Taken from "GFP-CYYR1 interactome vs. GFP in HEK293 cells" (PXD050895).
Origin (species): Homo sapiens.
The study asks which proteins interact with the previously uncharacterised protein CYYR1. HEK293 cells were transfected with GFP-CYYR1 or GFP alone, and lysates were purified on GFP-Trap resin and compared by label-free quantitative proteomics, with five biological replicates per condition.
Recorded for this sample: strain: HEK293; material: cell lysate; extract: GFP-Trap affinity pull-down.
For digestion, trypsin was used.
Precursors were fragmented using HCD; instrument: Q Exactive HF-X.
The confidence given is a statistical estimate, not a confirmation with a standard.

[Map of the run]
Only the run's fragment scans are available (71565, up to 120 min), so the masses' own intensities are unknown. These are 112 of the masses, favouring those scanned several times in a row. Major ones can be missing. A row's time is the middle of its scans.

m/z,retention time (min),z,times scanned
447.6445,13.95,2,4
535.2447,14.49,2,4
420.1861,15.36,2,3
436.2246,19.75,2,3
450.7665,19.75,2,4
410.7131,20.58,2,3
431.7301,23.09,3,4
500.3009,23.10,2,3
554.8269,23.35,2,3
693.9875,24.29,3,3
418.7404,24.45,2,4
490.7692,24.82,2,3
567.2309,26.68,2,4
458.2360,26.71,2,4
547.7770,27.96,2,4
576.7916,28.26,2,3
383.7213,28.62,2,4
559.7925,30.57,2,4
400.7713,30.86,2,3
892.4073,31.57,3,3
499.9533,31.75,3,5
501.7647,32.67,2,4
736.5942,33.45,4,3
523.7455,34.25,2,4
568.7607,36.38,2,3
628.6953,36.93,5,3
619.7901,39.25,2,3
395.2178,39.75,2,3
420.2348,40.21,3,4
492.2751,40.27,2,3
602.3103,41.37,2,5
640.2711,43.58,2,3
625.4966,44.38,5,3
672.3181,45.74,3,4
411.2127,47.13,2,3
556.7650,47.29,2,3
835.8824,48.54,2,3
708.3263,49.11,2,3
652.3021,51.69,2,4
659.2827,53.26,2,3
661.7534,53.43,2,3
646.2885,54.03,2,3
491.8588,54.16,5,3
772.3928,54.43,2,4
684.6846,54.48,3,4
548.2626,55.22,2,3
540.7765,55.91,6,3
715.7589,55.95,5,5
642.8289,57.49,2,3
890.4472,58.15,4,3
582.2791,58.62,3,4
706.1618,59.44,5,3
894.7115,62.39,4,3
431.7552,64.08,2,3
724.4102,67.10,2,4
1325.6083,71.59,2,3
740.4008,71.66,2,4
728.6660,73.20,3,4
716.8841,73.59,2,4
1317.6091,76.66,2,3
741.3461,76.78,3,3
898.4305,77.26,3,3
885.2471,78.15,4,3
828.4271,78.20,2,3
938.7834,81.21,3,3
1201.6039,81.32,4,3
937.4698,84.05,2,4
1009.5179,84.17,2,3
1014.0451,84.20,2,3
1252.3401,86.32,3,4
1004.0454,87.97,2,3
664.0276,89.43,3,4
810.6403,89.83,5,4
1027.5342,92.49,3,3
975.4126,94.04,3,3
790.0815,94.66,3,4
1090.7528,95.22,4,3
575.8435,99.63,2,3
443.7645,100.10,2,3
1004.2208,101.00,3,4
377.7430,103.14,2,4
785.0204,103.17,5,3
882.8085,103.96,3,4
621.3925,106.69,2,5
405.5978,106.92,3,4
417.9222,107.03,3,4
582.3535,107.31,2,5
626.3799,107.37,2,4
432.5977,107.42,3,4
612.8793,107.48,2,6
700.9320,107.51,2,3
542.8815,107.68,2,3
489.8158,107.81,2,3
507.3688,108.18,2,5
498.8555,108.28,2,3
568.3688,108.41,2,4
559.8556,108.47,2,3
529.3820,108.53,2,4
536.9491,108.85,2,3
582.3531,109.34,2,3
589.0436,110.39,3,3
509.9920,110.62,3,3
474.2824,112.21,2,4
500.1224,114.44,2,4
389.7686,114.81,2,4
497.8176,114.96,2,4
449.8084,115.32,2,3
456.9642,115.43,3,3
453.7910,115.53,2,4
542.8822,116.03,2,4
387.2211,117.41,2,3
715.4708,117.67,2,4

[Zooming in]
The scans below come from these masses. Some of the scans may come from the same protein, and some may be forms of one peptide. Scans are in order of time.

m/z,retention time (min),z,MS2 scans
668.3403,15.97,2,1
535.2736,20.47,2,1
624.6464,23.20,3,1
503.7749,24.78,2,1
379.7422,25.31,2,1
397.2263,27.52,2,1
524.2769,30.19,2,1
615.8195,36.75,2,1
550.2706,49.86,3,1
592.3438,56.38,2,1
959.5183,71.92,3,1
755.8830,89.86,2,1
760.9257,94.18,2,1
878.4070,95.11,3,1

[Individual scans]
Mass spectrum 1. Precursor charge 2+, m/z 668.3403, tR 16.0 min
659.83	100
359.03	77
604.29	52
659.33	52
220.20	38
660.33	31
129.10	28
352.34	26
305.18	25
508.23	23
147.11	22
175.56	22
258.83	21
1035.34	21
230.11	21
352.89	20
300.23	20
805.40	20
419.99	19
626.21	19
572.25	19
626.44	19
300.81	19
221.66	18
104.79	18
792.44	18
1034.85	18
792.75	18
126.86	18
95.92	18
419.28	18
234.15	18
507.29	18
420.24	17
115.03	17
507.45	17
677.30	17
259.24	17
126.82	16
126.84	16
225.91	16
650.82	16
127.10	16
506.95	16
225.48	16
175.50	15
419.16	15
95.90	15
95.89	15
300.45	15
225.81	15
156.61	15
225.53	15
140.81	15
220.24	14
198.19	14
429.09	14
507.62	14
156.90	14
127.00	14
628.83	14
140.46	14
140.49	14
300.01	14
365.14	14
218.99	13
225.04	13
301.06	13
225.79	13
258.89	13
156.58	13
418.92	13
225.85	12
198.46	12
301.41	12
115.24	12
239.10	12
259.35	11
Candidate: QTSTLKQEDASK
Reliability: confident, 98%
Interpreted peaks: parent-17^2 at 659.83, parent-18^2 at 659.33, y1-18 at 129.10, y3 at 305.18, y1 at 147.11, b2 at 230.11, y7 at 805.40, y2 at 234.15, y6 at 677.30

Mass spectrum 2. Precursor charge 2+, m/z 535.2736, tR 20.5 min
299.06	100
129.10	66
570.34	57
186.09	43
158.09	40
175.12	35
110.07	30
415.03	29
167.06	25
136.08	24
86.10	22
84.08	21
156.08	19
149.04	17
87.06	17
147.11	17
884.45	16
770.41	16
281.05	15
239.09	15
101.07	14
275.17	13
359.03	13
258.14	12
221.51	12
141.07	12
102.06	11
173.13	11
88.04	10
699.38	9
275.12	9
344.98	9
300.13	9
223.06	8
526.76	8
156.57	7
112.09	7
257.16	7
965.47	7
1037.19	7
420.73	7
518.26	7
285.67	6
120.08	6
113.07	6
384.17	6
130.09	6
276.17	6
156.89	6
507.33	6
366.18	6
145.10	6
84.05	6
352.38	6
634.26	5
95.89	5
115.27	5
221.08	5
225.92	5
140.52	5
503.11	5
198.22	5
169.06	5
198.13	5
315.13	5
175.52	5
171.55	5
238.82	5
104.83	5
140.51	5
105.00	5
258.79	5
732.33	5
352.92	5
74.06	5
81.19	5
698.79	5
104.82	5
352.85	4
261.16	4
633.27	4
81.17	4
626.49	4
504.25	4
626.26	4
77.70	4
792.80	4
Candidate: NANAEPAVQR
Reliability: confident, 99%
Interpreted peaks: y5 at 570.34, b2 at 186.09, a2 at 158.09, y1 at 175.12, a1 at 87.06, y8 at 884.45, y7 at 770.41, imm(Q) at 101.07, imm(E) at 102.06, y6 at 699.38, b3 at 300.13, parent-17^2 at 526.76, imm(R-17) at 112.09, y5^2 at 285.67, imm(E-18) at 84.05, b2-17 at 169.06, internal NAE at 315.13

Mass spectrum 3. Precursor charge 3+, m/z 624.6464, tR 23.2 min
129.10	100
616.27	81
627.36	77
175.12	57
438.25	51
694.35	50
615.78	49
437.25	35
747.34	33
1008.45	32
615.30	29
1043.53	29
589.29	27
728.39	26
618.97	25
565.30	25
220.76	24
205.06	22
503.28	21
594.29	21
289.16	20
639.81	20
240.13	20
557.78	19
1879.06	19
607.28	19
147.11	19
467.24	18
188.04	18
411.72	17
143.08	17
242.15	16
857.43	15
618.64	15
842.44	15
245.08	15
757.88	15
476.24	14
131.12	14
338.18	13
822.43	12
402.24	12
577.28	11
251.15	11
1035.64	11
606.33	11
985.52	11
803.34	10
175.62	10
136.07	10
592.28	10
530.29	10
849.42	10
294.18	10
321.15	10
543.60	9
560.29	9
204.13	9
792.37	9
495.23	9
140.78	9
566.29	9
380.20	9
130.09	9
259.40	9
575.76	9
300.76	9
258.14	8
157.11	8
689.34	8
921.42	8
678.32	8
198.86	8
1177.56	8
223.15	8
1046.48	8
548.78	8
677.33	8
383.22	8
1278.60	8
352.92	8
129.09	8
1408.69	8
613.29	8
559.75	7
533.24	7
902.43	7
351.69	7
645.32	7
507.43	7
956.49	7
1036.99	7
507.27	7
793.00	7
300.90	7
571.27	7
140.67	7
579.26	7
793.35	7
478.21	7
Candidate: AATNHVTPEEKEQVYR
Reliability: confident, 99%
Interpreted peaks: y1 at 175.12, y5 at 694.35, y3 at 437.25, y9^2 at 589.29, parent-17^3 at 618.97, y4 at 565.30, b6 at 594.29, y10^2 at 639.81, y7-18^2 at 467.24, y6^2 at 411.72, b2 at 143.08, parent-18^3 at 618.64, y12^2 at 757.88, y7^2 at 476.24, y2 at 338.18, y6 at 822.43, y14^3 at 577.28, imm(Y) at 136.07, b15^2 at 849.42, y2-17 at 321.15, y13^3 at 543.60, b5 at 495.23, y1-18 at 157.11, y11^2 at 689.34, b9 at 921.42, b7-17 at 678.32, y9 at 1177.56, b7-18 at 677.33, y10 at 1278.60, b12-18^2 at 645.32, b5-17 at 478.21

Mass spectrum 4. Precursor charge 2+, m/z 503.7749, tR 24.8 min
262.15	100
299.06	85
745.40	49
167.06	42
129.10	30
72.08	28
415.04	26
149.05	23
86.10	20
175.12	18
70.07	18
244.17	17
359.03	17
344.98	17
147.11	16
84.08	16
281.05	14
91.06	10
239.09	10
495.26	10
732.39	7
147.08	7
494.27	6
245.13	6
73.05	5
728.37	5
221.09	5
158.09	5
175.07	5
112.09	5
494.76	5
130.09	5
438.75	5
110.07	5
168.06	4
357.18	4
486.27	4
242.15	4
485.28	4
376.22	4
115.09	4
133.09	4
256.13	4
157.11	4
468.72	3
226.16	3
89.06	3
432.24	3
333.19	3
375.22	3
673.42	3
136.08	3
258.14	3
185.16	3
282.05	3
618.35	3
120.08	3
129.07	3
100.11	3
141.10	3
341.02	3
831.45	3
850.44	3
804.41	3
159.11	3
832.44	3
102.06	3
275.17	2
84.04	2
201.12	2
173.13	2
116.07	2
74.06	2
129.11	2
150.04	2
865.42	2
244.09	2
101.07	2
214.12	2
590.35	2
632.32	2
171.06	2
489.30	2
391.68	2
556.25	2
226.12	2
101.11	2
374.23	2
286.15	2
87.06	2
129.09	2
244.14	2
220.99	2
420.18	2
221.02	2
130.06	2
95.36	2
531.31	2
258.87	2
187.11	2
Candidate: RFQVVDSR
Reliability: probable, 95%
Interpreted peaks: y2 at 262.15, b6 at 745.40, imm(V) at 72.08, y1 at 175.12, parent-17^2 at 495.26, y2-17 at 245.13, b6-17 at 728.37, y1-17 at 158.09, imm(R-17) at 112.09, parent-18^2 at 494.76, y1-18 at 157.11, b3 at 432.24, imm(F) at 120.08, y7 at 850.44, b7 at 832.44, imm(Q-17) at 84.04, a1 at 129.11, imm(Q) at 101.07, y2-18 at 244.14, b4 at 531.31

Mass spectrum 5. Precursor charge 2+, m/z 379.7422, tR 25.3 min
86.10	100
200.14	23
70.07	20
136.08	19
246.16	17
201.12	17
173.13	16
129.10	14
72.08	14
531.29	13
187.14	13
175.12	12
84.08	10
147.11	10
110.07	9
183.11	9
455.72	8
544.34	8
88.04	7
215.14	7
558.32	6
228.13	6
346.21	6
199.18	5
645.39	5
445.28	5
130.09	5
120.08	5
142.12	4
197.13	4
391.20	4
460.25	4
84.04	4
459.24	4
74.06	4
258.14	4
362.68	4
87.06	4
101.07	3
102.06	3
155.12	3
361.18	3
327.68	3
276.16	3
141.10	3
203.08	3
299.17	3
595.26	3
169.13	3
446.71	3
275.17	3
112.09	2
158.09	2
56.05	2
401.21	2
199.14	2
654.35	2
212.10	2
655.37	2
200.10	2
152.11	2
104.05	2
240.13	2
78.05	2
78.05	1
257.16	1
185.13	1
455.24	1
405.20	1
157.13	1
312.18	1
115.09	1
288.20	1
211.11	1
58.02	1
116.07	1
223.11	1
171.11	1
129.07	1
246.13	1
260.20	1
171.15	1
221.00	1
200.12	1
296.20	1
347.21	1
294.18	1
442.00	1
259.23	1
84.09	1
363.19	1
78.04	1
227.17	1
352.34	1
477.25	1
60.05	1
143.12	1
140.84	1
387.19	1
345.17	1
Candidate: LTVVAQK
Reliability: confident, 99%
Interpreted peaks: imm(L/I) at 86.10, y1-18 at 129.10, imm(V) at 72.08, a2 at 187.14, imm(K-17) at 84.08, y1 at 147.11, y5 at 544.34, b2 at 215.14, y3 at 346.21, y6 at 645.39, y4 at 445.28, y1-17 at 130.09, b2-18 at 197.13, imm(Q-17) at 84.04, imm(T) at 74.06, y2-17 at 258.14, imm(Q) at 101.07, internal VAQ at 299.17, y2 at 275.17, y2-18 at 257.16, b3-18 at 296.20

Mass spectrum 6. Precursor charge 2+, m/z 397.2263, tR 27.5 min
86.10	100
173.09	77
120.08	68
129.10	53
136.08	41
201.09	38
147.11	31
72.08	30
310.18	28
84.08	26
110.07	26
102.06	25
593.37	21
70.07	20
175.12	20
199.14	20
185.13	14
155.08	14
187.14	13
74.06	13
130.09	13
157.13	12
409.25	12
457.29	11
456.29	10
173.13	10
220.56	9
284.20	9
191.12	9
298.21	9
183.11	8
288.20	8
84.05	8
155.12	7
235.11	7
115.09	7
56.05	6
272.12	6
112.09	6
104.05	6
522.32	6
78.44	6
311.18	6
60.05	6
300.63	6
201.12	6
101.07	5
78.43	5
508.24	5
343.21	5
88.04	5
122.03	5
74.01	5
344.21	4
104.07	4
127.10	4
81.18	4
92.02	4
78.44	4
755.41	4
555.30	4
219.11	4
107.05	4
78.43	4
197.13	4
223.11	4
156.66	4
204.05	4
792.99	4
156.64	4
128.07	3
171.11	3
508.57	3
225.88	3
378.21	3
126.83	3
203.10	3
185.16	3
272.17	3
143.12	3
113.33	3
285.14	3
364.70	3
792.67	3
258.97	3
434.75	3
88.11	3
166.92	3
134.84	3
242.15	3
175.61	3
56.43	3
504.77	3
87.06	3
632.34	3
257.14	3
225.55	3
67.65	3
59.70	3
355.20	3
Candidate: AEAIVYK
Reliability: confident, 98%
Interpreted peaks: imm(L/I) at 86.10, a2 at 173.09, y1-18 at 129.10, imm(Y) at 136.08, b2 at 201.09, y1 at 147.11, imm(V) at 72.08, y2 at 310.18, imm(K-17) at 84.08, imm(E) at 102.06, y5 at 593.37, y1-17 at 130.09, y3 at 409.25, internal AIV at 284.20, imm(E-18) at 84.05, b3 at 272.12, y4 at 522.32

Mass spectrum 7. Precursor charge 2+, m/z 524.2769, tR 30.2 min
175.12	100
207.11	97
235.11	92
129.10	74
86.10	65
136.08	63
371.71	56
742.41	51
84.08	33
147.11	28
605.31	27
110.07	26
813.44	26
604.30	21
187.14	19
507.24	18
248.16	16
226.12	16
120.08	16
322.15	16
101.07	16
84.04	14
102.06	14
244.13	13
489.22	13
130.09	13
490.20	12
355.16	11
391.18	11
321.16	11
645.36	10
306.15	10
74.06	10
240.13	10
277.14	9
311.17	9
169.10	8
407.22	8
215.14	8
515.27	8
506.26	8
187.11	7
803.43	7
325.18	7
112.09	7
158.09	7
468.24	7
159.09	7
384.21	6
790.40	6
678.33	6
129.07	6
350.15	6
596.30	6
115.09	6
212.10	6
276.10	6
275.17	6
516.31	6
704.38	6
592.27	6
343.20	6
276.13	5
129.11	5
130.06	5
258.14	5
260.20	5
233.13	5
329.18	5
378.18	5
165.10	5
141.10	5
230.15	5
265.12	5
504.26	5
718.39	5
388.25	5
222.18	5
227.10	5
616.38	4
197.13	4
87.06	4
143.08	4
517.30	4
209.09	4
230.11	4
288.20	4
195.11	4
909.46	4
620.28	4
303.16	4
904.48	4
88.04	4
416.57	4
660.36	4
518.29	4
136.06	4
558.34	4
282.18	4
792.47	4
Candidate: AYAPEQLQK
Reliability: confident, 99%
Interpreted peaks: a2 at 207.11, b2 at 235.11, y1-18 at 129.10, imm(L/I) at 86.10, imm(Y) at 136.08, y6^2 at 371.71, y6 at 742.41, imm(K-17) at 84.08, y1 at 147.11, y7 at 813.44, imm(Q) at 101.07, imm(E-18) at 84.04, imm(E) at 102.06, y1-17 at 130.09, internal PEQ at 355.16, y5 at 645.36, b3 at 306.15, y7^2 at 407.22, parent-18^2 at 515.27, internal PEQL at 468.24, internal PEQLQ at 596.30, y2 at 275.17, y4 at 516.31, y2-17 at 258.14, y3 at 388.25

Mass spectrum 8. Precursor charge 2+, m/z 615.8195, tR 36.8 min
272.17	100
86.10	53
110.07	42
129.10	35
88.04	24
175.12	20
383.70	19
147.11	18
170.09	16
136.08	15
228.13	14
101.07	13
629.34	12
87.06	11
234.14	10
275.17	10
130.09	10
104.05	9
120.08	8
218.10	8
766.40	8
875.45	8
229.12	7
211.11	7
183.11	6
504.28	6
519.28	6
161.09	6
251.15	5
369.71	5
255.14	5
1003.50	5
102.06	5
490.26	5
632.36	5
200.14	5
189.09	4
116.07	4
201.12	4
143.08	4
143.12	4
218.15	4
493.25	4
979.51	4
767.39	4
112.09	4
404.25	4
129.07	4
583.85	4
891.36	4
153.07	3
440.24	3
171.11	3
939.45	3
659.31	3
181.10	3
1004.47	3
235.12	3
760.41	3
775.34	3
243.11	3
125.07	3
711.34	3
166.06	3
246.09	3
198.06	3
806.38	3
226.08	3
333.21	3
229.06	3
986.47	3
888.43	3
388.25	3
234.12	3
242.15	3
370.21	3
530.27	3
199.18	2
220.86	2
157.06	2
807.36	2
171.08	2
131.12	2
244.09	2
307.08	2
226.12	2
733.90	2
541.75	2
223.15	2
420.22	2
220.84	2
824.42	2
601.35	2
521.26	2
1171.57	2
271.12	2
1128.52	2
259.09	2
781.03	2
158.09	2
Candidate: LNQDQLDAVSK
Reliability: confident, 99%
Interpreted peaks: imm(L/I) at 86.10, y1-18 at 129.10, imm(D) at 88.04, y1 at 147.11, b2 at 228.13, imm(Q) at 101.07, imm(N) at 87.06, y2 at 234.14, y1-17 at 130.09, y8 at 875.45, b2-17 at 211.11, y5 at 519.28, y9 at 1003.50, y6 at 632.36, a2 at 200.14, y9-18^2 at 493.25, y4 at 404.25, y7 at 760.41, y3 at 333.21, y9-17 at 986.47

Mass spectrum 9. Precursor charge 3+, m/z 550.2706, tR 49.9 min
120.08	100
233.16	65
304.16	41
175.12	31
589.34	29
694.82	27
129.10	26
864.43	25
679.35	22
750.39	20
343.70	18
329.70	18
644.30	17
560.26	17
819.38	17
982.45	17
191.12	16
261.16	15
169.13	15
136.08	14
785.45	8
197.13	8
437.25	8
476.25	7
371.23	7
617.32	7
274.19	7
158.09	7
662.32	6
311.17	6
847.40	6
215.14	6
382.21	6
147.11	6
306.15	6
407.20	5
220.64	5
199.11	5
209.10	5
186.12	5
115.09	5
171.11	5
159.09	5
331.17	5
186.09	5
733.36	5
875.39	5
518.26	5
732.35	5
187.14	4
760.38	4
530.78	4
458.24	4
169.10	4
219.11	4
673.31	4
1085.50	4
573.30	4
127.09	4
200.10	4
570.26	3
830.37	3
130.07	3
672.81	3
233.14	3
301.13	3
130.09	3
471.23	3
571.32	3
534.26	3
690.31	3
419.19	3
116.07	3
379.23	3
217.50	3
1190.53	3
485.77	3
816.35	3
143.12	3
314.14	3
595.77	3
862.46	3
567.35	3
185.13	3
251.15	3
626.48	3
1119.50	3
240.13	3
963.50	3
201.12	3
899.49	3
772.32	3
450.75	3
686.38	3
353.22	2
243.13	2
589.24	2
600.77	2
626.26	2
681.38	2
Candidate: FITPAHYSDVVDER
Reliability: confident, 99%
Interpreted peaks: imm(F) at 120.08, a2 at 233.16, y2 at 304.16, y1 at 175.12, y12^2 at 694.82, y11^2 at 644.30, y9^2 at 560.26, y7 at 819.38, y8 at 982.45, b2 at 261.16, imm(Y) at 136.08, internal IT-18 at 197.13, y5 at 617.32, y1-17 at 158.09, internal IT at 215.14, internal PAH at 306.15, internal TPAH at 407.20, internal TP at 199.11, internal AH at 209.10, internal TP-28 at 171.11, y4 at 518.26, y6 at 732.35, internal IT-28 at 187.14, internal PA at 169.10, internal HY at 301.13, y3 at 419.19, y10 at 1190.53, y10^2 at 595.77, y9 at 1119.50
Looks chimeric with: AFKELPVNAQNYVR (3+, m/z 550.30): b2 at 219.11, y2 at 274.19, y3 at 437.25, b4 at 476.25, b5 at 589.34, y5 at 679.35, y6 at 750.39, b7 at 785.45, y7 at 864.43, y8 at 963.50

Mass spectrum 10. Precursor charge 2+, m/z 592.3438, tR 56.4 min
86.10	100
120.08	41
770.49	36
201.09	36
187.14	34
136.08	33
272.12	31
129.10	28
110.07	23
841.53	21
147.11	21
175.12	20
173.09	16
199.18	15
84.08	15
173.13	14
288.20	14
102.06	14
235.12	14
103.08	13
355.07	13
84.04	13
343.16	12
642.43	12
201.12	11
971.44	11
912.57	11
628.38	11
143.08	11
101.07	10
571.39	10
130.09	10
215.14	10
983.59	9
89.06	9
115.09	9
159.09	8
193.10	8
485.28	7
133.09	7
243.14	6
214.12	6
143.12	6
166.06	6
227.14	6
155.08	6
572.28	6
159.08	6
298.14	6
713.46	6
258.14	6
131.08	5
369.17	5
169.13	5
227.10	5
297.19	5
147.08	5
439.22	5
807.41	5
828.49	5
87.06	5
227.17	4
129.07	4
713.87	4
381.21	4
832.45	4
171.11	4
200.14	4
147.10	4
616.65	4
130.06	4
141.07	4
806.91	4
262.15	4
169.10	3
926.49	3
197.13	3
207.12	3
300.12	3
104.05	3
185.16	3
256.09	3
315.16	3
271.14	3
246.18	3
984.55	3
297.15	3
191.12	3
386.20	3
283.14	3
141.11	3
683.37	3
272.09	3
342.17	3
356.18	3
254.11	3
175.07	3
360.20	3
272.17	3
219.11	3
Candidate: AEAAAGAAGILLR
Reliability: confident, 99%
Interpreted peaks: imm(L/I) at 86.10, y8 at 770.49, b2 at 201.09, b3 at 272.12, y9 at 841.53, y1 at 175.12, a2 at 173.09, y2 at 288.20, imm(E) at 102.06, imm(E-18) at 84.04, b4 at 343.16, y6 at 642.43, y10 at 912.57, y5 at 571.39, y11 at 983.59, internal AAA at 214.12, y7 at 713.46, a4 at 315.16, internal AAAG at 271.14, b3-18 at 254.11

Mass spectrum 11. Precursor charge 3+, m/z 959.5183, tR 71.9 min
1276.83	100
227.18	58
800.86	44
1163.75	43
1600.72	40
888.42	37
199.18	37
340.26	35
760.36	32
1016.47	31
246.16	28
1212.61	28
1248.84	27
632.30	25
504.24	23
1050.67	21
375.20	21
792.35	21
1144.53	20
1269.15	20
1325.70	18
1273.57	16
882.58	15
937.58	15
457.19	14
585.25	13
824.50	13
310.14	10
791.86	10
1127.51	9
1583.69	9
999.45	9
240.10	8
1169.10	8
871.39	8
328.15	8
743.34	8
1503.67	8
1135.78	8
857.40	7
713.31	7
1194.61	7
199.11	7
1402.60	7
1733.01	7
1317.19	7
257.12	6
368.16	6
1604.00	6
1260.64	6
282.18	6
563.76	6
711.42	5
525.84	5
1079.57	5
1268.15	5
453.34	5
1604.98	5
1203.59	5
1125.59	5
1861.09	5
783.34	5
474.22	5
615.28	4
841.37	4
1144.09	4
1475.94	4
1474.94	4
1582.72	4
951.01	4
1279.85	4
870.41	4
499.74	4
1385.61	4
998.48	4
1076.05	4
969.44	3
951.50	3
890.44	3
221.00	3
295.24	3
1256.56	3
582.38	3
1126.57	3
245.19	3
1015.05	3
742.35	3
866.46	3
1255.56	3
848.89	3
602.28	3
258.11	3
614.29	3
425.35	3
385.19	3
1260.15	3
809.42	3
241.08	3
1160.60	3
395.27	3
Candidate: not identified

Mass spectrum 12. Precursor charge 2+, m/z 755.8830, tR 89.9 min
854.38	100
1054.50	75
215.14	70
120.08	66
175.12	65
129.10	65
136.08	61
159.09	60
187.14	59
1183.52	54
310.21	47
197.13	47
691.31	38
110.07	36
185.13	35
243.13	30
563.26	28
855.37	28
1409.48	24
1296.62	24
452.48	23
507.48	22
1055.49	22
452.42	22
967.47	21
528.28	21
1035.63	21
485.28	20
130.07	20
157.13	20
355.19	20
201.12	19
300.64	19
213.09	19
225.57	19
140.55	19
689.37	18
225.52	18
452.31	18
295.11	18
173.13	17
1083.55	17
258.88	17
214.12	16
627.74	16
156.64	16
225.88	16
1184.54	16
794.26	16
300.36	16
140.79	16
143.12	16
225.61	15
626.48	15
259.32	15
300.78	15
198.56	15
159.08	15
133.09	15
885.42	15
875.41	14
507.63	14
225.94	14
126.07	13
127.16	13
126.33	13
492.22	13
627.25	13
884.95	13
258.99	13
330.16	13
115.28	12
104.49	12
Candidate: LTLESLYQAVCDR
Reliability: confident, 99%
Interpreted peaks: y7 at 854.38, y9 at 1054.50, b2 at 215.14, y1 at 175.12, imm(Y) at 136.08, a2 at 187.14, b3-18 at 310.21, b2-18 at 197.13, y6 at 691.31, y5 at 563.26, y11 at 1296.62, y8 at 967.47, y4 at 492.22, internal LES at 330.16

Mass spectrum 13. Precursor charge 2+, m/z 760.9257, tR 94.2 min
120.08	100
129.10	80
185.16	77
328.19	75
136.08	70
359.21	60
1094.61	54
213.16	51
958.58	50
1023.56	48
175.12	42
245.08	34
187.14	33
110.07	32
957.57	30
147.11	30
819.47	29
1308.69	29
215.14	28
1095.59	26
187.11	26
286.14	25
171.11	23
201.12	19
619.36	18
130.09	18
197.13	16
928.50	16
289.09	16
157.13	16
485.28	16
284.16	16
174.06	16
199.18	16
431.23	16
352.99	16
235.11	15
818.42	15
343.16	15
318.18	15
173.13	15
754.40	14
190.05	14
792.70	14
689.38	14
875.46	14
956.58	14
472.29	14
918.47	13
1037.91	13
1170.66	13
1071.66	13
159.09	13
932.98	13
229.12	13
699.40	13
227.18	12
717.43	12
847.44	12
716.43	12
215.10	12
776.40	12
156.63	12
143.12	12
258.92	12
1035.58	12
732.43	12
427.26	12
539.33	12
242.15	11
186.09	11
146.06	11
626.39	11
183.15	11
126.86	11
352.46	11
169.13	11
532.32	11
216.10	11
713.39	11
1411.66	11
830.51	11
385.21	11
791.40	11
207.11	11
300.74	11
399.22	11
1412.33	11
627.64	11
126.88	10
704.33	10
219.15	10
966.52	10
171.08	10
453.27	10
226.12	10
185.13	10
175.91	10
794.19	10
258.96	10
Candidate: LVDVAGFSIFIPSR
Reliability: confident, 99%
Interpreted peaks: imm(F) at 120.08, a2 at 185.16, b3 at 328.19, y3 at 359.21, y10 at 1094.61, b2 at 213.16, y9 at 1023.56, y1 at 175.12, y7 at 819.47, y12 at 1308.69, internal DVA at 286.14, y5 at 619.36, internal DVAG at 343.16, y4 at 472.29, y6 at 732.43, b4 at 427.26, internal VDVA at 385.21

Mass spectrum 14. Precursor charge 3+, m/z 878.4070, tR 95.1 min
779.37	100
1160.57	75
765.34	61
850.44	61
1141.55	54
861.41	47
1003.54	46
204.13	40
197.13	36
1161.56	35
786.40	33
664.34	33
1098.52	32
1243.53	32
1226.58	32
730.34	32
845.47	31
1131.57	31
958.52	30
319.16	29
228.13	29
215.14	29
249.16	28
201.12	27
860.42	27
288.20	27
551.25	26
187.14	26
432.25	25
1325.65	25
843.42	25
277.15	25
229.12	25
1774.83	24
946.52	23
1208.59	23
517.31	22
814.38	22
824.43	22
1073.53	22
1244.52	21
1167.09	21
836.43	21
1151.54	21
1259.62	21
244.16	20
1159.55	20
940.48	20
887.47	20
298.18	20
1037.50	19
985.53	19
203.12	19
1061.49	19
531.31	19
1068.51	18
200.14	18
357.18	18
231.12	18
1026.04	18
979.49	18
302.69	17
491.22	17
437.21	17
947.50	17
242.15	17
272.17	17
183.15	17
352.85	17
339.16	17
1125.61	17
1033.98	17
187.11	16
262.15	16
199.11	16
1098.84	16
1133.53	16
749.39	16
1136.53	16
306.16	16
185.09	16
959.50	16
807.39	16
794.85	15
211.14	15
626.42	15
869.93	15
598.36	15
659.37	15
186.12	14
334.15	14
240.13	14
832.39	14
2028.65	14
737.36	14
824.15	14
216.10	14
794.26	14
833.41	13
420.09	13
Candidate: IYFADQDQFDMVSDADLQVLDGK
Reliability: confident, 99%
Interpreted peaks: y11 at 1160.57, y2 at 204.13, b10 at 1243.53, y9 at 958.52, y3 at 319.16, a2 at 249.16, y4 at 432.25, b2 at 277.15, y10 at 1073.53, y8 at 887.47, y5 at 531.31, y2-17 at 187.11, y6 at 659.37, y2-18 at 186.12

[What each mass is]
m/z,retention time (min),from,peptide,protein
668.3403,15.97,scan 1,QTSTLKQEDASK,RPAP2
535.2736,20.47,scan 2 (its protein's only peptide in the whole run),NANAEPAVQR,CD99 (rests on one peptide)
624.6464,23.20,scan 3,AATNHVTPEEKEQVYR,PSMC3IP
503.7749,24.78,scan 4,RFQVVDSR,MPST
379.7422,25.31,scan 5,LTVVAQK,GCN1
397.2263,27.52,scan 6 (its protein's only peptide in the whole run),AEAIVYK,MRPS9 (rests on one peptide)
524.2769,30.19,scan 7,AYAPEQLQK,POLA1
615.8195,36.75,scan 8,LNQDQLDAVSK,CAPRIN1
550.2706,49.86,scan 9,FITPAHYSDVVDER,RPAP2
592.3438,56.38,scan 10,AEAAAGAAGILLR,PSMC3IP
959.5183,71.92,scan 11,unknown,-
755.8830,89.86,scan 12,LTLESLYQAVCDR,USP4
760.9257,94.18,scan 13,LVDVAGFSIFIPSR,POLL
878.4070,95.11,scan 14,IYFADQDQFDMVSDADLQVLDGK,PSMC3IP

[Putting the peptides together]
- Scans 1 and 9: 2 peptides of Putative RNA polymerase II subunit B1 CTD phosphatase RPAP2 (RPAP2, Q8IXW5). These scans cover residues 28-39 and 81-94 of its 612 residues.
- Scans 3, 10 and 14: 3 peptides of Homologous-pairing protein 2 homolog (PSMC3IP, Q9P2W1). These scans cover residues 6-18, 70-92 and 149-164 of its 217 residues.